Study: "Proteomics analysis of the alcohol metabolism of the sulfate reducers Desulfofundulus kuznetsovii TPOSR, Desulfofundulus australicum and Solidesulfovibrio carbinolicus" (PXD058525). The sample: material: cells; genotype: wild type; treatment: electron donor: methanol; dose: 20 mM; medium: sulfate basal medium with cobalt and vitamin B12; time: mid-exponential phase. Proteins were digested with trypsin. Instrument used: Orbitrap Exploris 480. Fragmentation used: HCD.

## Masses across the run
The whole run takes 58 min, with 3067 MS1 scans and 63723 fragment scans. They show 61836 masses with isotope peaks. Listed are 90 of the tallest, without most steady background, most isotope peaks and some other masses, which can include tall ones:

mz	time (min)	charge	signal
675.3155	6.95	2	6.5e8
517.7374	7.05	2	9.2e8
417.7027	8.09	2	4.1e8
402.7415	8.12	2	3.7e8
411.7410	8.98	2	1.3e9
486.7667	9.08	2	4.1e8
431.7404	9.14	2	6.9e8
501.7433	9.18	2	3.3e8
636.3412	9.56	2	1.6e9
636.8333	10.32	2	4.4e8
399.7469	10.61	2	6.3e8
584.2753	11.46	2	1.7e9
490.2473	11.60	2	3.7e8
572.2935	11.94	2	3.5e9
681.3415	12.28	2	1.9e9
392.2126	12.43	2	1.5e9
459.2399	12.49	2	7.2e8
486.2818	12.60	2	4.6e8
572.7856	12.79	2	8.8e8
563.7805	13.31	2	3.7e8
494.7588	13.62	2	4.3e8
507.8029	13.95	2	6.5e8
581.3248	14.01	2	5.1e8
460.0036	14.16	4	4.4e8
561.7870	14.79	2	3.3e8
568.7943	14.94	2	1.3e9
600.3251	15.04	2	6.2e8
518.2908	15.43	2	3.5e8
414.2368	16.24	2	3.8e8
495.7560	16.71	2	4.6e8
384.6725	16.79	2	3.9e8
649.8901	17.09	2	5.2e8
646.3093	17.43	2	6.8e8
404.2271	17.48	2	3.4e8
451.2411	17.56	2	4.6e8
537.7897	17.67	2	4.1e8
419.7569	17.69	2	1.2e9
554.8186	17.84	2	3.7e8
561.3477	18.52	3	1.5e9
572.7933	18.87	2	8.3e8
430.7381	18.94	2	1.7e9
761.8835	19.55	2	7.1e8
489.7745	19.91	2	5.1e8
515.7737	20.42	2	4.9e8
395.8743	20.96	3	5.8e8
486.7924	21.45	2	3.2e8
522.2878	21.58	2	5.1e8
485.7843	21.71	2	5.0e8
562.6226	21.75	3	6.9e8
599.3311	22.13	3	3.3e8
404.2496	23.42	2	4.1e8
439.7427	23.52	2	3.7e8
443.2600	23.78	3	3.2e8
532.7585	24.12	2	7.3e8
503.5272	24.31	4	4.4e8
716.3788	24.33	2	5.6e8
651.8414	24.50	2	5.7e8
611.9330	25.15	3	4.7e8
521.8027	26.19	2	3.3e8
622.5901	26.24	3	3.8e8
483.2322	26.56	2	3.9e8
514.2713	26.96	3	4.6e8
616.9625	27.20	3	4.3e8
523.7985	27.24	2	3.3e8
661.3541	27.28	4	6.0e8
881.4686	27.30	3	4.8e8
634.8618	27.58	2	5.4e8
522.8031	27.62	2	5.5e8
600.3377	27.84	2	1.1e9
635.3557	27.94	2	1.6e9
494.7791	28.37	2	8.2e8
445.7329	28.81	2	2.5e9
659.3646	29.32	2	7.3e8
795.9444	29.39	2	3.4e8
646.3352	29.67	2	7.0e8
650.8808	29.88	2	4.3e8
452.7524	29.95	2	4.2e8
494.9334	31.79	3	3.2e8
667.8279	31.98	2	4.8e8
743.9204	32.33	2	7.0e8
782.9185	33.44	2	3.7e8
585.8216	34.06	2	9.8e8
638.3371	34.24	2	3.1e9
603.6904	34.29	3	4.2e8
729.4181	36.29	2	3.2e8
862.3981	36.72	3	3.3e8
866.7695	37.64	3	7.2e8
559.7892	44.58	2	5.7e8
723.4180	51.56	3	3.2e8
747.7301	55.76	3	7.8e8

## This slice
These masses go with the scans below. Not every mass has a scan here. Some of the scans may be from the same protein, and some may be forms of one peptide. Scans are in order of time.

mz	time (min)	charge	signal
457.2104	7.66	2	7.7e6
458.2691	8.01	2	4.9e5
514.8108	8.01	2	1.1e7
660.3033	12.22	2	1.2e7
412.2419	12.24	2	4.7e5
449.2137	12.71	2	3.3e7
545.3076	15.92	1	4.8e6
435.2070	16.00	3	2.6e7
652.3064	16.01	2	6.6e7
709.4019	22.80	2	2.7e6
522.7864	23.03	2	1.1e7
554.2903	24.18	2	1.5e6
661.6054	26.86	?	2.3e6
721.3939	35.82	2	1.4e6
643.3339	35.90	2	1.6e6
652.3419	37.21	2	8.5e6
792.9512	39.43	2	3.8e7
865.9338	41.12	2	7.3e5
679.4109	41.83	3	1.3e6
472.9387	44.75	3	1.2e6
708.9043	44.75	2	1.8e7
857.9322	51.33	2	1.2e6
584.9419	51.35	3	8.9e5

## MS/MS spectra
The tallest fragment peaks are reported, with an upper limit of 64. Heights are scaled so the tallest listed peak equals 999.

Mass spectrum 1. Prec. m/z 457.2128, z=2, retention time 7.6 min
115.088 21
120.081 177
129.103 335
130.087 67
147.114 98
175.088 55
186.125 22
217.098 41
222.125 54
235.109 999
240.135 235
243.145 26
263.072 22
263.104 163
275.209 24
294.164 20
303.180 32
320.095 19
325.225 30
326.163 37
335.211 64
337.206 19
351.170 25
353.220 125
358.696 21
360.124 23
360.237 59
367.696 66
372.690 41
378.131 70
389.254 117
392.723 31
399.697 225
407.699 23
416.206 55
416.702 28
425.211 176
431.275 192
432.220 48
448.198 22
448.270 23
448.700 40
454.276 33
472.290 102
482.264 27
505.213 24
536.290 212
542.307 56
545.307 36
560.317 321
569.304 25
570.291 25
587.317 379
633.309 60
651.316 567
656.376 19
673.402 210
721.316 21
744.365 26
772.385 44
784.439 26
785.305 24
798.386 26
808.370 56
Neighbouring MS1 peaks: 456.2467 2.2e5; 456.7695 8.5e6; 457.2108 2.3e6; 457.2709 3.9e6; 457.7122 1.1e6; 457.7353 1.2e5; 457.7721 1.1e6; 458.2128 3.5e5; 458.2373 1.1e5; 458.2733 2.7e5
Matched peaks: 120.081 immonium F, 129.103 y1-H2O, 130.087 y1-NH3, 147.114 y1, 186.125 GK internal, 235.109 a2, 243.145 GGK internal, 263.072 DM[Oxidation] internal, 263.104 b2, 275.209 y2, 294.164 y6-CH4SO²⁺, 320.095 DM[Oxidation]G internal, 326.163 y6²⁺, 360.124 b3-H2O, 367.696 y7-CH4SO²⁺, 378.131 b3, 389.254 y4, 399.697 y7²⁺, 425.211 parent-CH4SO²⁺, 448.700 parent-NH3²⁺, 472.290 y5-CH4SO, 536.290 y5, 587.317 y6-CH4SO, 633.309 y6-H2O, 651.316 y6, 798.386 y7
Candidate peptides: {"DFDM[Oxidation]GGKK": "99%"}
Protein: inorganic diphosphatase (C3Y92_11915, A0A4P6HRG7, Solidesulfovibrio carbinolicus)

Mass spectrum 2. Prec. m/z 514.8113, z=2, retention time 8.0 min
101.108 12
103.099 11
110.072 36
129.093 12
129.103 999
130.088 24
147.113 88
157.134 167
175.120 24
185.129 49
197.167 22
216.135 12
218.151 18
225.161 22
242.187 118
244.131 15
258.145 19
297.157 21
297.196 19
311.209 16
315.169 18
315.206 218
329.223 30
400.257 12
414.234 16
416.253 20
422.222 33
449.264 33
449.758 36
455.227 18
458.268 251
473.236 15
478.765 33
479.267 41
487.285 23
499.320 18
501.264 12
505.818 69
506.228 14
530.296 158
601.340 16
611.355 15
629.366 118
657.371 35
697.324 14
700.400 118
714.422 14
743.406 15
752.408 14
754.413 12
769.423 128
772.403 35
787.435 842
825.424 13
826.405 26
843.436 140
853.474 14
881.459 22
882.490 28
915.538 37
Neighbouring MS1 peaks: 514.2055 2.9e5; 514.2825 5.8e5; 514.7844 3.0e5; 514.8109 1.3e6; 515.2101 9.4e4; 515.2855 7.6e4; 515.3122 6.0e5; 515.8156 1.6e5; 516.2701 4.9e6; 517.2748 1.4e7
Matched peaks: 101.108 immonium K, 129.103 y1-H2O, 130.088 y1-NH3, 147.113 y1, 216.135 KS internal, 218.151 y2, 225.161 b2-NH3, 242.187 b2, 258.145 SAV internal, 297.196 y3-H2O, 311.209 b3-H2O, 315.169 SAVG internal, 315.206 y3, 329.223 b3, 400.257 b4, 416.253 y4, 449.264 y10-H2O²⁺, 449.758 y10-NH3²⁺, 458.268 y10²⁺, 499.320 b5, 530.296 y6, 611.355 y7-H2O, 629.366 y7, 700.400 y8, 714.422 b8, 769.423 y9-H2O, 787.435 y9, 915.538 y10
Candidate peptides: {"IKSAVGGTPAK": "99%"}
Protein: inorganic diphosphatase (C3Y92_11915, A0A4P6HRG7, Solidesulfovibrio carbinolicus)
Likely also present: ALADRPQEK (2+), giving 185.129 b2, 657.371 y5, 752.408 b7, 772.403 y6, 843.436 y7

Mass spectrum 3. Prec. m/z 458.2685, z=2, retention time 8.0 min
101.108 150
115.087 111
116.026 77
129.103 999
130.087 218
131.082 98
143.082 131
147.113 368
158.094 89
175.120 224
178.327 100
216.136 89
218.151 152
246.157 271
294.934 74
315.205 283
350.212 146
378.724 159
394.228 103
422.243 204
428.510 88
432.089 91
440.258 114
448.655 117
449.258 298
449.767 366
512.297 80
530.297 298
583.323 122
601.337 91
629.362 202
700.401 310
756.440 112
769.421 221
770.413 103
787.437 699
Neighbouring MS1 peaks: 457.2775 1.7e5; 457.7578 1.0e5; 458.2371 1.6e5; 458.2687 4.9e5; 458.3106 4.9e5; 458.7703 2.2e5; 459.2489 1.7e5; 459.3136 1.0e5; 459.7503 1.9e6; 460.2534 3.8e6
Compared with scan 2, this peptide measures about 113.09 Da lighter. The two peak together, so the shorter may have broken off the longer in the ion source. Shared peaks include scan 2's y1, y2, y3, y6, y7, y8 and y9. Shifted by that mass: scan 2's b3 to 216.136 (b2 here), b8 to 601.337 (b7 here).
Matched peaks: 101.108 a1, 129.103 y1-H2O, 130.087 y1-NH3, 147.113 y1, 216.136 b2, 218.151 y2, 315.205 y3, 449.258 parent-H2O²⁺, 530.297 y6, 583.323 b7-H2O, 601.337 b7, 629.362 y7, 700.401 y8, 769.421 b9, 770.413 y9-NH3, 787.437 y9
Candidate peptides: {"KSAVGGTPAK": "99%"}
Protein: inorganic diphosphatase (C3Y92_11915, A0A4P6HRG7, Solidesulfovibrio carbinolicus)

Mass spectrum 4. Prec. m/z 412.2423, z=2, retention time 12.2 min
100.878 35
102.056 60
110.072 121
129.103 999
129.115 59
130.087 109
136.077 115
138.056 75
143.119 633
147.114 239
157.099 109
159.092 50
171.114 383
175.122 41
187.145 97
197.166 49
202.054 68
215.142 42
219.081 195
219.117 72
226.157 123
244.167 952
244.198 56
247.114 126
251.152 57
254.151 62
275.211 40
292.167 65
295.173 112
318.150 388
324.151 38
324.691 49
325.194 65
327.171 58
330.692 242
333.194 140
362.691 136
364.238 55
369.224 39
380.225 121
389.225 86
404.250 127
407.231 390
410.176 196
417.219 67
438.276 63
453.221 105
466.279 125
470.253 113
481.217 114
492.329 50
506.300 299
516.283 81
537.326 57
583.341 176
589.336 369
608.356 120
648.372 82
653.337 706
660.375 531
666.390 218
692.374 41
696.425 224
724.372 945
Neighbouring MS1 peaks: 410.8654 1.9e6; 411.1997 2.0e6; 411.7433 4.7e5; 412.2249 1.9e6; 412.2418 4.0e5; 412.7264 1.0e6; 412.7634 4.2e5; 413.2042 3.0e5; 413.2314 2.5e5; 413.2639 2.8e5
Matched peaks: nothing assigned
Candidate peptides: no reliable match
Seems to contain ions of: VAM[Oxidation]VYPK (2+), giving 147.114 y1, 171.114 b2, 244.167 y2, 318.150 b3, 407.231 y3, 417.219 b4, 506.300 y4, 653.337 y5, 724.372 y6

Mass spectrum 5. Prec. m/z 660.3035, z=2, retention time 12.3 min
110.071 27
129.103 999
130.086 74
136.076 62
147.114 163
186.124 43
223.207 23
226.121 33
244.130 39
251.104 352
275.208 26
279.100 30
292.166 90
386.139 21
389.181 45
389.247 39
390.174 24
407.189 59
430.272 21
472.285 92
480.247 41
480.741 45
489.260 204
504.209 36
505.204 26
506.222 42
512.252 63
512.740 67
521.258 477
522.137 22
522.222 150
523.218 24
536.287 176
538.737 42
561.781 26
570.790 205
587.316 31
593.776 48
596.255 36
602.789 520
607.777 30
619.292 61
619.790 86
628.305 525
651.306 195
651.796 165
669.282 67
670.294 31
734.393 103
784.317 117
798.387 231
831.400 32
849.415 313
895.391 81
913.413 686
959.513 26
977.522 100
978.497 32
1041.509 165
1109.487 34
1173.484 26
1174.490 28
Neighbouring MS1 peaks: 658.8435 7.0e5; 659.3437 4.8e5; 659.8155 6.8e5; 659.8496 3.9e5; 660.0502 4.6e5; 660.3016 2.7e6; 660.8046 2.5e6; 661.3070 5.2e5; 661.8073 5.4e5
Compared with scan 1, the neutral mass is about 406.18 Da heavier. The peaks in common include that scan's y1, y2, y4, y5, y6 and y7. Moved by the same mass, divided by the ion's charge: scan 1's b2 to 669.282 (b5 here), b3 to 784.317 (b6 here), y7²⁺ to 602.789 (y10²⁺ here).
Matched peaks: 129.103 y1-H2O, 130.086 y1-NH3, 136.076 immonium Y, 147.114 y1, 186.124 GK internal, 244.130 KD internal, 251.104 a2, 275.208 y2, 279.100 b2, 292.166 YK internal, 389.181 b3-H2O, 389.247 y4, 407.189 b3, 489.260 y9-CH4SO²⁺, 504.209 b4-H2O, 512.252 y9-H2O²⁺, 512.740 y9-NH3²⁺, 521.258 y9²⁺, 522.222 b4, 536.287 y5, 570.790 y10-CH4SO²⁺, 587.316 y6-CH4SO, 593.776 y10-H2O²⁺, 602.789 y10²⁺, 628.305 parent-CH4SO²⁺, 651.306 y6, 651.796 parent-NH3²⁺, 669.282 b5, 784.317 b6, 798.387 y7, 849.415 y8-CH4SO, 895.391 y8-H2O, 913.413 y8, 1041.509 y9, 1109.487 b10-CH4SO, 1173.484 b10, 1174.490 b10+i
Candidate peptides: {"DYKDFDM[Oxidation]GGKK": "99%"}
Protein: inorganic diphosphatase (C3Y92_11915, A0A4P6HRG7, Solidesulfovibrio carbinolicus)

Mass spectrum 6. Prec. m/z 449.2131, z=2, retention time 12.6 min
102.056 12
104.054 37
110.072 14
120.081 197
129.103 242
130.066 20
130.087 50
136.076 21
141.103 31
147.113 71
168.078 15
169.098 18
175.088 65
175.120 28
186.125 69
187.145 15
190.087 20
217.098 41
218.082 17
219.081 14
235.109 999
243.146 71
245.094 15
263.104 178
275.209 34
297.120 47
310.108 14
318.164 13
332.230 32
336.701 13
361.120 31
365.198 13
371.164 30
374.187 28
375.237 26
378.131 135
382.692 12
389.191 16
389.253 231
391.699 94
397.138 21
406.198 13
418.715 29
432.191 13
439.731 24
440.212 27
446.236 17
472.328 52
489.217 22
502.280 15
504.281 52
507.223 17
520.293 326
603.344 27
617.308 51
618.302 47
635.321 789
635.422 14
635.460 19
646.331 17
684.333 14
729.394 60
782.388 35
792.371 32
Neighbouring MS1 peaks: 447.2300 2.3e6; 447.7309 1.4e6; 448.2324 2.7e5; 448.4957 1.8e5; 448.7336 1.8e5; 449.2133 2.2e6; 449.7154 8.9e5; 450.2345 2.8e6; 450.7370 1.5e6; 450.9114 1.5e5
Against scan 1, this peptide measures about 16.00 Da lighter. The peaks in common include scan 1's b2, b3, y1, y2 and y4. Shifted by that mass, divided by the ion's charge: scan 1's y5 to 520.293, y6 to 635.321, y6²⁺ to 318.164, y7 to 782.388, y7²⁺ to 391.699.
Matched peaks: 104.054 immonium M, 120.081 immonium F, 129.103 y1-H2O, 130.087 y1-NH3, 147.113 y1, 186.125 GK internal, 235.109 a2, 243.146 GGK internal, 245.094 b2-H2O, 263.104 b2, 275.209 y2, 318.164 y6²⁺, 332.230 y3, 361.120 DMGG internal, 374.187 MGGK internal, 378.131 b3, 382.692 y7-H2O²⁺, 389.253 y4, 391.699 y7²⁺, 520.293 y5, 617.308 y6-H2O, 635.321 y6, 782.388 y7
Candidate peptides: {"DFDMGGKK": "99%"}
Protein: inorganic diphosphatase (C3Y92_11915, A0A4P6HRG7, Solidesulfovibrio carbinolicus)

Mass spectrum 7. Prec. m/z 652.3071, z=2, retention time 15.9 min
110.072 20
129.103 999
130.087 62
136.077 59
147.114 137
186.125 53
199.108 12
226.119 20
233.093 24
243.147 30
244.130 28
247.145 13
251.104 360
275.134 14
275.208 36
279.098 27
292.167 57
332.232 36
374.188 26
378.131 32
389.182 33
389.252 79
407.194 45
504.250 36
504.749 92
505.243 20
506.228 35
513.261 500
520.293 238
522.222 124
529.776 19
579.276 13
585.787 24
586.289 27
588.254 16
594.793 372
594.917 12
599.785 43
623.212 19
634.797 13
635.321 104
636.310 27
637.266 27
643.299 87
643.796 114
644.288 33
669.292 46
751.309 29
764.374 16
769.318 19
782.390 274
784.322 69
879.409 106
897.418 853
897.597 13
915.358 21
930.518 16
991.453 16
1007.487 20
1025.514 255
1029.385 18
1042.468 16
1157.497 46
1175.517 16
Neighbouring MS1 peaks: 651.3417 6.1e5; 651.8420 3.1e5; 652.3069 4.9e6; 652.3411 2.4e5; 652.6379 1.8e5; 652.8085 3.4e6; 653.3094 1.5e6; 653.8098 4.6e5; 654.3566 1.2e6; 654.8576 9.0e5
Relative to scan 5, this peptide measures about 15.99 Da lighter. The peaks in common include scan 5's b2, b3, b4, b5, b6, y1, y2 and y4. Shifted by that mass: that scan's b10 to 1157.497, y5 to 520.293, y6 to 635.321, y7 to 782.390, y8 to 897.418.
Matched peaks: 129.103 y1-H2O, 130.087 y1-NH3, 136.077 immonium Y, 147.114 y1, 186.125 GK internal, 243.147 GGK internal, 244.130 KD internal, 251.104 a2, 275.208 y2, 279.098 b2, 292.167 YK internal, 332.232 y3, 374.188 MGGK internal, 378.131 DFD internal, 389.182 b3-H2O, 389.252 y4, 407.194 b3, 504.250 y9-H2O²⁺, 504.749 y9-NH3²⁺, 506.228 KDFD internal, 513.261 y9²⁺, 520.293 y5, 522.222 b4, 585.787 y10-H2O²⁺, 586.289 y10-H2O²⁺+i, 594.793 y10²⁺, 635.321 y6, 643.299 parent-H2O²⁺, 643.796 parent-NH3²⁺, 669.292 b5, 764.374 y7-H2O, 782.390 y7, 784.322 b6, 879.409 y8-H2O, 897.418 y8, 915.358 b7, 1025.514 y9, 1157.497 b10
Candidate peptides: {"DYKDFDMGGKK": "99%"}
Protein: inorganic diphosphatase (C3Y92_11915, A0A4P6HRG7, Solidesulfovibrio carbinolicus)

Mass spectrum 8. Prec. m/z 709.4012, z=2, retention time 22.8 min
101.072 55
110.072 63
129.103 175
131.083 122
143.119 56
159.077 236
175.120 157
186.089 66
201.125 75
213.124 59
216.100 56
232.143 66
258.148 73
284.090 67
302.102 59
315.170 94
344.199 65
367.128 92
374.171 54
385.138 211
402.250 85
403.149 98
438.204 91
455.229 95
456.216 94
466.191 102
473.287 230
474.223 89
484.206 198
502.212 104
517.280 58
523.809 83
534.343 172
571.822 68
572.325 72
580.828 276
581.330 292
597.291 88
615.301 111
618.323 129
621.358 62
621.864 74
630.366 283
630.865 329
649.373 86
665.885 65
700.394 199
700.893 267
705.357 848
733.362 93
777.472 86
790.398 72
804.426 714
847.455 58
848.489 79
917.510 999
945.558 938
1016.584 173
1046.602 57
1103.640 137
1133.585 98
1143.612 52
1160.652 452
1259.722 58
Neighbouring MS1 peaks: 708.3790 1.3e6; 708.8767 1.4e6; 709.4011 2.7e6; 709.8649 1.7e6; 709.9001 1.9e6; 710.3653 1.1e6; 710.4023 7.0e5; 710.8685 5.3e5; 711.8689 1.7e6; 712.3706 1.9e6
Matched peaks: 131.083 a2, 159.077 b2, 175.120 y1, 216.100 GGT internal, 258.148 b3, 315.170 b4, 455.229 b6-H2O, 473.287 y8²⁺, 523.809 y9²⁺, 534.343 y4, 571.822 y11-H2O²⁺, 572.325 y11-NH3²⁺, 580.828 y11²⁺, 581.330 y11²⁺+i, 621.358 y12-H2O²⁺, 621.864 y12-H2O²⁺+i, 630.366 y12²⁺, 630.865 y12²⁺+i, 649.373 y5, 665.885 y13²⁺, 700.394 parent-H2O²⁺, 700.893 parent-NH3²⁺, 777.472 y6, 945.558 y8, 1046.602 y9, 1103.640 y10, 1143.612 y11-NH3, 1160.652 y11, 1259.722 y12
Candidate peptides: {"SAVGGTPAKDLVFR": "99%"}
Protein: inorganic diphosphatase (C3Y92_11915, A0A4P6HRG7, Solidesulfovibrio carbinolicus)
Likely also present: EGDTVLVSTDVAGR (2+), giving 232.143 y2, 302.102 b3, 402.250 y4, 403.149 b4, 517.280 y5, 615.301 b6, 618.323 y6, 705.357 y7, 804.426 y8, 917.510 y9, 1016.584 y10

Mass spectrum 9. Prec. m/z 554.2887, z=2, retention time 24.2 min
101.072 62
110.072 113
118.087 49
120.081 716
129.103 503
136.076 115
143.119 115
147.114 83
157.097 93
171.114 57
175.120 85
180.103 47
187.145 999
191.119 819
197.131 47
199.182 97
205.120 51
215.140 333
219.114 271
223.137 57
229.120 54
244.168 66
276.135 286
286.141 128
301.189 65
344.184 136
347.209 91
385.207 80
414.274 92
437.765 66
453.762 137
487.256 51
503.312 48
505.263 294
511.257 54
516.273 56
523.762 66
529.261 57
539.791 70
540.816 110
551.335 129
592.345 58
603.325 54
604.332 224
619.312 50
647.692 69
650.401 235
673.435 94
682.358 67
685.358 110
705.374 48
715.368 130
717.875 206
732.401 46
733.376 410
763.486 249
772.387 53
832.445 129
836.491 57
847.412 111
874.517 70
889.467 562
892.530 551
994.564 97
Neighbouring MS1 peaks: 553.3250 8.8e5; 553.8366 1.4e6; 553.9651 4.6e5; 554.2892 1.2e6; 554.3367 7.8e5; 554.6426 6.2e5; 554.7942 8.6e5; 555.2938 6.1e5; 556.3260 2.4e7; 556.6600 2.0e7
Matched peaks: 118.087 y1, 120.081 immonium F, 191.119 a2, 205.120 y2, 219.114 b2, 276.135 b3, 286.141 GVE internal, 385.207 GVEV internal, 487.256 y5-H2O, 505.263 y5, 604.332 y6, 715.368 y7-H2O, 733.376 y7, 832.445 y8, 889.467 y9
Candidate peptides: {"AFGVEVKGDSV": "99%"}
Protein: inorganic diphosphatase (C3Y92_11915, A0A4P6HRG7, Solidesulfovibrio carbinolicus)

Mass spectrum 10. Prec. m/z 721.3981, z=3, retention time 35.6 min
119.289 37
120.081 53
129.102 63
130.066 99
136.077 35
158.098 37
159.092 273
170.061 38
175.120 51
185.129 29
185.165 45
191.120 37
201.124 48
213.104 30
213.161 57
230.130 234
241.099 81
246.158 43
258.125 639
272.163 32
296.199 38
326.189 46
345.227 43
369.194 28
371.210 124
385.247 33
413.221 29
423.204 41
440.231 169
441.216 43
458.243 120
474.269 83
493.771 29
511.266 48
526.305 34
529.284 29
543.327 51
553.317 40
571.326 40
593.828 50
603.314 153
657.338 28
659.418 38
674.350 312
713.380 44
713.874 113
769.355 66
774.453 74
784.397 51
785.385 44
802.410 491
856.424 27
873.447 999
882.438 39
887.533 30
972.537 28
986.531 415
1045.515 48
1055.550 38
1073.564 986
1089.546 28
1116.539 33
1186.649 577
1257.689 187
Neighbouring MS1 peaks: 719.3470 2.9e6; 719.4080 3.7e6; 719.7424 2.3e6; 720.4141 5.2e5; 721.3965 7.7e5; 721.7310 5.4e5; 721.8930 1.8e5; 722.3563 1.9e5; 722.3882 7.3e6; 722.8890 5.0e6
Matched peaks: 120.081 immonium F, 129.102 y1-H2O, 159.092 immonium W, 191.120 a2, 258.125 b3-H2O, 603.314 b6, 659.418 y6, 774.453 y7, 887.533 y8, 972.537 y18²⁺, 1089.546 b11
Candidate peptides: {"AFGVEVKGDSVWLDGVLSRK": "90%"}
Protein: inorganic diphosphatase (C3Y92_11915, A0A4P6HRG7, Solidesulfovibrio carbinolicus)
Likely also present: WALSLAQAEEVAR (2+), giving 175.120 y1, 246.158 y2, 345.227 y3, 371.210 b3, 458.243 b4, 474.269 y4, 571.326 b5, 674.350 y6, 802.410 y7, 873.447 y8, 986.531 y9, 1073.564 y10, 1186.649 y11, 1257.689 y12

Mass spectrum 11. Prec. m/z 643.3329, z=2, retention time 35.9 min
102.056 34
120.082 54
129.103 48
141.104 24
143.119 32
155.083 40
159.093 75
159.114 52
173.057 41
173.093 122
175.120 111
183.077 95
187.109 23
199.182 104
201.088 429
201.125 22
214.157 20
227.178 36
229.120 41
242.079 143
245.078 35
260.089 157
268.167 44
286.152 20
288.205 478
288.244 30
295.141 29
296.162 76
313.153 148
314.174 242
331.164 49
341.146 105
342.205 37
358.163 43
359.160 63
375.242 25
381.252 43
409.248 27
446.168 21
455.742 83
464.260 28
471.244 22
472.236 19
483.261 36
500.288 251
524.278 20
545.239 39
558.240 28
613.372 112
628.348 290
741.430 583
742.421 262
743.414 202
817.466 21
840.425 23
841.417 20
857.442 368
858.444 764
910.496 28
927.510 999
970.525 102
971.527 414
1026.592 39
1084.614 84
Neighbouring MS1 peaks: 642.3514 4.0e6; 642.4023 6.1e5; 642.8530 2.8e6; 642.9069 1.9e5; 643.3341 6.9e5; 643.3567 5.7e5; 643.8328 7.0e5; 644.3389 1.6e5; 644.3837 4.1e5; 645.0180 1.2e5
Matched peaks: 159.093 immonium W, 173.057 b2, 175.120 y1, 242.079 b3-H2O, 260.089 b3, 331.164 a4, 341.146 b4-H2O, 359.160 b4, 375.242 y3, 455.742 y8-NH3²⁺, 464.260 y8²⁺, 545.239 b5, 628.348 y6, 741.430 y7, 910.496 y8-NH3, 927.510 y8, 1026.592 y9
Candidate peptides: {"GDSVWLD[Dehydrated]GVLSR": "75%", "GDSVWLDGVLS[Dehydrated]R": "10%"}
These differ only in where the modification sits.
Protein: inorganic diphosphatase (C3Y92_11915, A0A4P6HRG7, Solidesulfovibrio carbinolicus)

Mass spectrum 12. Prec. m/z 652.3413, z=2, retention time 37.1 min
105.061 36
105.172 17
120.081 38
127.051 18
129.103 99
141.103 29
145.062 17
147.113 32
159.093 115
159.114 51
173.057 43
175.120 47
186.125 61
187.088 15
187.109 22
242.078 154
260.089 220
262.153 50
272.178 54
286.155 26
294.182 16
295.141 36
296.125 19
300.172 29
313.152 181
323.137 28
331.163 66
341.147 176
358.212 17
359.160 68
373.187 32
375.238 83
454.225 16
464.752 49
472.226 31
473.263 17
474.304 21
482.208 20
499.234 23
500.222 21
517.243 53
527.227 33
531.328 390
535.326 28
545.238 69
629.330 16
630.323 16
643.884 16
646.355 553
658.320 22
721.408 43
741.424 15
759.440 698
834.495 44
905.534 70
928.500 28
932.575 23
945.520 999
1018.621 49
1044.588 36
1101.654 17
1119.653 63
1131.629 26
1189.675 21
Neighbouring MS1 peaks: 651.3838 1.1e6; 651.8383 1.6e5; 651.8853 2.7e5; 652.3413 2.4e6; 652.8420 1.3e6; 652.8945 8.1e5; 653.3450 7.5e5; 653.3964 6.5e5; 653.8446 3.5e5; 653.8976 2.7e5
Matched peaks: 145.062 a2, 159.093 immonium W, 159.114 SV-CO internal, 173.057 b2, 175.120 y1, 187.109 SV internal, 242.078 b3-H2O, 260.089 b3, 262.153 y2, 272.178 WL-CO internal, 286.155 VW internal, 300.172 WL internal, 331.163 a4, 341.147 b4-H2O, 358.212 y3-NH3, 359.160 b4, 373.187 SVW internal, 375.238 y3, 464.752 y8-NH3²⁺, 473.263 y8²⁺, 474.304 y4, 517.243 a5, 527.227 b5-H2O, 531.328 y5, 545.238 b5, 629.330 y6-NH3, 630.323 a6, 646.355 y6, 658.320 b6, 741.424 y7-H2O, 759.440 y7, 928.500 y8-NH3, 945.520 y8, 1044.588 y9, 1131.629 y10
Candidate peptides: {"GDSVWLDGVLSR": "99%"}
Protein: inorganic diphosphatase (C3Y92_11915, A0A4P6HRG7, Solidesulfovibrio carbinolicus)
Likely also present: GKTLALWGLAFK (2+), giving 147.113 y1, 186.125 b2, 294.182 y2, 535.326 y5, 721.408 y6, 834.495 y7, 905.534 y8

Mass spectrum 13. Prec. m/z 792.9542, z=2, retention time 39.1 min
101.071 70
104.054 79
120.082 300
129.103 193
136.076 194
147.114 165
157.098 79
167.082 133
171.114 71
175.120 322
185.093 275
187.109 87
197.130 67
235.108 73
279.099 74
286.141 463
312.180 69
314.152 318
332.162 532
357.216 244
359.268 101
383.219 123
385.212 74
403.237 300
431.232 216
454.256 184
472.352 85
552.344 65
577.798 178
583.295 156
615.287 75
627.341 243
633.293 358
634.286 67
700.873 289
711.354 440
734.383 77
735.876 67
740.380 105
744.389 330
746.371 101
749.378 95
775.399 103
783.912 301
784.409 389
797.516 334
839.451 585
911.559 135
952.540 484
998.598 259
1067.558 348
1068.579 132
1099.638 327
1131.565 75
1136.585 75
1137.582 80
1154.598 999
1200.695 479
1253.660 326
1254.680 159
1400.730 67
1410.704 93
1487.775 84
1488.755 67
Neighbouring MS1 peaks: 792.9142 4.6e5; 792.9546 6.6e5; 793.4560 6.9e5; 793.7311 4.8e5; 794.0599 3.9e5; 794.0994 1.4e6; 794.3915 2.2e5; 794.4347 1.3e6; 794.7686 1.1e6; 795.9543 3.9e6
Matched peaks: 129.103 y1-H2O, 147.114 y1, 171.114 b2, 286.141 b3, 357.216 a4, 359.268 y3, 385.212 b4, 472.352 y4, 797.516 y7, 911.559 y8, 998.598 y9, 1099.638 y10, 1200.695 y11
Candidate peptides: {"LGDVTTSNPLDILVK": "99%"}
Protein: inorganic diphosphatase (C3Y92_11915, A0A4P6HRG7, Solidesulfovibrio carbinolicus)

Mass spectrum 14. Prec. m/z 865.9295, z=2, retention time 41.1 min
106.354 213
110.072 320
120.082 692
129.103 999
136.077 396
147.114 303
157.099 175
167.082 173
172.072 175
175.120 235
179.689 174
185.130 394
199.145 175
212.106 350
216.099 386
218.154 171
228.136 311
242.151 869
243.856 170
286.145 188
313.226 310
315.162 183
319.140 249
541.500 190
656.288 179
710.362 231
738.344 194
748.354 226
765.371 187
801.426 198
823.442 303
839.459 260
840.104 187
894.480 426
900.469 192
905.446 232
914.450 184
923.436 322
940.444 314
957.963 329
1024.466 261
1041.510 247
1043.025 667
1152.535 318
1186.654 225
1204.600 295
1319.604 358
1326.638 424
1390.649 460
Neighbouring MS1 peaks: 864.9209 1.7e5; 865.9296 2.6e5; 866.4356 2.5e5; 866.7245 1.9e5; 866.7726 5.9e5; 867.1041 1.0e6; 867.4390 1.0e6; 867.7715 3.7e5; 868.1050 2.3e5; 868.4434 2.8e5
Matched peaks: 120.082 immonium F, 129.103 y1-H2O, 136.077 immonium Y, 147.114 y1, 185.130 b2, 228.136 AGV internal, 242.151 b3, 710.362 y6, 823.442 y7, 894.480 y8, 1041.510 y9, 1319.604 y11, 1326.638 y12-CH4SO, 1390.649 y12
Candidate peptides: {"IAGVADYM[Oxidation]ALGVEMFK": "99%"}
Protein: inorganic diphosphatase (C3Y92_11915, A0A4P6HRG7, Solidesulfovibrio carbinolicus)

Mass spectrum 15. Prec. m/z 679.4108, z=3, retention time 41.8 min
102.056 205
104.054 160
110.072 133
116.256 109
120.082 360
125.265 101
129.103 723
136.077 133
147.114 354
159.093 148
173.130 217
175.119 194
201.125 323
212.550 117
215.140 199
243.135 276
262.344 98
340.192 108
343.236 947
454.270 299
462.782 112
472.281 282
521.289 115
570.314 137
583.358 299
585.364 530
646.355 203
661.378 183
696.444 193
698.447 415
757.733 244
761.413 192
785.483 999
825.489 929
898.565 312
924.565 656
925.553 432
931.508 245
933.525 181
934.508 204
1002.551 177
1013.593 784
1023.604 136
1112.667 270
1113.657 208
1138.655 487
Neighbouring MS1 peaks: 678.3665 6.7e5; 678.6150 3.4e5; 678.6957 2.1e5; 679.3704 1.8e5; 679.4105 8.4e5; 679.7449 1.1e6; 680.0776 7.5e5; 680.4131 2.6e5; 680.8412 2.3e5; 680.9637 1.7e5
Matched peaks: 102.056 immonium E, 129.103 y1-H2O, 147.114 y1, 173.130 LS-CO internal, 201.125 LS internal, 215.140 LE-CO internal, 243.135 LE internal, 343.236 y3, 454.270 y4-H2O, 462.782 b9²⁺, 472.281 y4, 583.358 b6, 585.364 y5, 661.378 b13-NH3²⁺, 696.444 b7, 698.447 y6, 785.483 y7, 825.489 b8, 898.565 y8, 924.565 b9, 1013.593 y9, 1112.667 y10, 1138.655 b11
Candidate peptides: {"KVGIGQLEVVDLSILEPVK": "99%"}
Protein: inorganic diphosphatase (C3Y92_11915, A0A4P6HRG7, Solidesulfovibrio carbinolicus)

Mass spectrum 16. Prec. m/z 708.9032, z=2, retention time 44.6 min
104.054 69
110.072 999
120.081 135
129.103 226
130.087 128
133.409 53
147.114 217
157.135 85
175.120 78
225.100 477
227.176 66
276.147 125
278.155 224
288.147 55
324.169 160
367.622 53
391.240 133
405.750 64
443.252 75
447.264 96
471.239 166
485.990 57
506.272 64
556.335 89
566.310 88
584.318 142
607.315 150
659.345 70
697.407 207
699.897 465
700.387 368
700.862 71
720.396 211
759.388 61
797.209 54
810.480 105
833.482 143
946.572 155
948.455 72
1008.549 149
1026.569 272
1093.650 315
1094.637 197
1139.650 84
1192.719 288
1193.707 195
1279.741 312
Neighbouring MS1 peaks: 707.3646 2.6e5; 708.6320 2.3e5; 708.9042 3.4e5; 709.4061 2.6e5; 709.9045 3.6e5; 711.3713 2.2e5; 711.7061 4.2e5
Matched peaks: 104.054 immonium M, 110.072 immonium H, 120.081 immonium F, 129.103 y1-H2O, 130.087 y1-NH3, 147.114 y1, 225.100 b2, 227.176 LL internal, 278.155 y2, 324.169 b3, 391.240 y3, 405.750 b7²⁺, 443.252 LLTD internal, 447.264 b8-H2O²⁺, 471.239 b4, 506.272 y4, 566.310 b5-H2O, 584.318 b5, 607.315 y5, 697.407 b6, 699.897 parent-H2O²⁺, 700.387 parent-NH3²⁺, 720.396 y6, 833.482 y7, 946.572 y8, 1008.549 b9-H2O, 1026.569 b9, 1093.650 y9, 1139.650 b10, 1192.719 y10, 1279.741 y11
Candidate peptides: {"HSVFLLLTDIMK": "99%"}
Protein: inorganic diphosphatase (C3Y92_11915, A0A4P6HRG7, Solidesulfovibrio carbinolicus)

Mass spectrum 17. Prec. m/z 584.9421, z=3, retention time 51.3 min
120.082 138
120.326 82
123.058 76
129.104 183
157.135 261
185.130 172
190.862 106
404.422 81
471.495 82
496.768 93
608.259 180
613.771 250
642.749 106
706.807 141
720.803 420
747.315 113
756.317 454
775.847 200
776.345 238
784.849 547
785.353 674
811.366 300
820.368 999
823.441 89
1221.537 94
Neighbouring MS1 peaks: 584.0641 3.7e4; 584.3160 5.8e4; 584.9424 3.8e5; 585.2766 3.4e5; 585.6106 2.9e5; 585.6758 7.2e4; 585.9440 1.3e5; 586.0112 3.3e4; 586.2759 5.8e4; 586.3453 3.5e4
Matched peaks: 120.082 immonium F, 129.104 y1-H2O, 157.135 a2, 185.130 b2, 613.771 y10²⁺, 706.807 y12²⁺, 775.847 y14-H2O²⁺, 776.345 y14-H2O²⁺+i, 784.849 y14²⁺, 785.353 y14²⁺+i, 811.366 y15-H2O²⁺, 820.368 y15²⁺
Candidate peptides: {"IAGVADYMALGVEMFK plus a calcium ion in place of two protons (+37.947 Da), site not determined": "40%"}
Protein: inorganic diphosphatase (C3Y92_11915, A0A4P6HRG7, Solidesulfovibrio carbinolicus), if the peptide is right

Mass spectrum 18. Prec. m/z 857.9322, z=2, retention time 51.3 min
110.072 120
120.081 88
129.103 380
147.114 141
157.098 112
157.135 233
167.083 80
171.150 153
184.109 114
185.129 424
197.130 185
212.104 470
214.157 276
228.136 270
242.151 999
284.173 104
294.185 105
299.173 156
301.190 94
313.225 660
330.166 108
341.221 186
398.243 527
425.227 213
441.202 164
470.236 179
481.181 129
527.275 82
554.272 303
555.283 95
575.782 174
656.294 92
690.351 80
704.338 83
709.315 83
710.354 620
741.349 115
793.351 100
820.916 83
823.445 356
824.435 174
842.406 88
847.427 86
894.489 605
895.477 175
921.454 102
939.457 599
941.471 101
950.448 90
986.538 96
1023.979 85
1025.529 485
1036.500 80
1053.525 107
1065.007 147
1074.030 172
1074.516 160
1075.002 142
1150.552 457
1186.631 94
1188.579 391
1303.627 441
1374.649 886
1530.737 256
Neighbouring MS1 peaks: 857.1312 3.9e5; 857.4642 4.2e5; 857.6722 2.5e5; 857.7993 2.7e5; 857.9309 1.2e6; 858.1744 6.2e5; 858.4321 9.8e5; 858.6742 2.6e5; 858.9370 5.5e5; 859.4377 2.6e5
Relative to scan 14, the neutral mass is about 15.99 Da lighter. The peaks in common include that scan's b2, b3, y1, y6, y7 and y8. Moved by the same mass: scan 14's y9 to 1025.529, y11 to 1303.627, y12 to 1374.649.
Matched peaks: 120.081 immonium F, 129.103 y1-H2O, 147.114 y1, 157.098 GV internal, 157.135 a2, 185.129 b2, 214.157 a3, 228.136 AGV internal, 242.151 b3, 294.185 y2, 299.173 AGVA internal, 313.225 a4, 341.221 b4, 425.227 y3, 481.181 ADYM internal, 527.275 b6, 554.272 y4, 690.351 b7, 710.354 y6, 823.445 y7, 894.489 y8, 1025.529 y9, 1188.579 y10, 1303.627 y11, 1374.649 y12, 1530.737 y14
Candidate peptides: {"IAGVADYMALGVEMFK": "99%"}
Protein: inorganic diphosphatase (C3Y92_11915, A0A4P6HRG7, Solidesulfovibrio carbinolicus)

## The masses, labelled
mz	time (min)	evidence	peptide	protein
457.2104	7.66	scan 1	DFDM[Oxidation]GGKK	inorganic diphosphatase (A0A4P6HRG7)
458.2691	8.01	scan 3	KSAVGGTPAK	inorganic diphosphatase (A0A4P6HRG7)
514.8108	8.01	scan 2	IKSAVGGTPAK	inorganic diphosphatase (A0A4P6HRG7)
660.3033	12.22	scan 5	DYKDFDM[Oxidation]GGKK	inorganic diphosphatase (A0A4P6HRG7)
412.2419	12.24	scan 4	no label	-
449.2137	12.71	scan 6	DFDMGGKK	inorganic diphosphatase (A0A4P6HRG7)
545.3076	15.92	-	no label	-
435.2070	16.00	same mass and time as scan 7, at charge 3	DYKDFDMGGKK	inorganic diphosphatase (A0A4P6HRG7)
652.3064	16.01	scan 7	DYKDFDMGGKK	inorganic diphosphatase (A0A4P6HRG7)
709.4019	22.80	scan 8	SAVGGTPAKDLVFR	inorganic diphosphatase (A0A4P6HRG7)
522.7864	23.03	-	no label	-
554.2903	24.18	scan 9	AFGVEVKGDSV	inorganic diphosphatase (A0A4P6HRG7)
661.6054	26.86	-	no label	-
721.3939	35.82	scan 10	AFGVEVKGDSVWLDGVLSRK	inorganic diphosphatase (A0A4P6HRG7)
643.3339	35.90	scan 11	GDSVWLD[Dehydrated]GVLSR (site uncertain)	inorganic diphosphatase (A0A4P6HRG7)
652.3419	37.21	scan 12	GDSVWLDGVLSR	inorganic diphosphatase (A0A4P6HRG7)
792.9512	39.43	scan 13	LGDVTTSNPLDILVK	inorganic diphosphatase (A0A4P6HRG7)
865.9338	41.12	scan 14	IAGVADYM[Oxidation]ALGVEMFK	inorganic diphosphatase (A0A4P6HRG7)
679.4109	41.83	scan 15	KVGIGQLEVVDLSILEPVK	inorganic diphosphatase (A0A4P6HRG7)
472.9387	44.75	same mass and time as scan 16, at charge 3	HSVFLLLTDIMK	inorganic diphosphatase (A0A4P6HRG7)
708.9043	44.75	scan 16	HSVFLLLTDIMK	inorganic diphosphatase (A0A4P6HRG7)
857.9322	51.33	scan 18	IAGVADYMALGVEMFK	inorganic diphosphatase (A0A4P6HRG7)
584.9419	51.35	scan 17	IAGVADYMALGVEMFK and a calcium ion in place of two protons (+37.947 Da), position not fixed by the fragments (only a guess)	inorganic diphosphatase (A0A4P6HRG7), if the peptide is right

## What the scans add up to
- Scans 1, 2, 3, 5, 6, 7, 8, 9, 10, 11, 12, 13, 14, 15, 16 and 18: 12 peptides of inorganic diphosphatase (C3Y92_11915, A0A4P6HRG7, Solidesulfovibrio carbinolicus). These scans cover residues 98-112, 170-230, 246-257 and 275-294 of its 306 residues. Scan 17 may belong here too.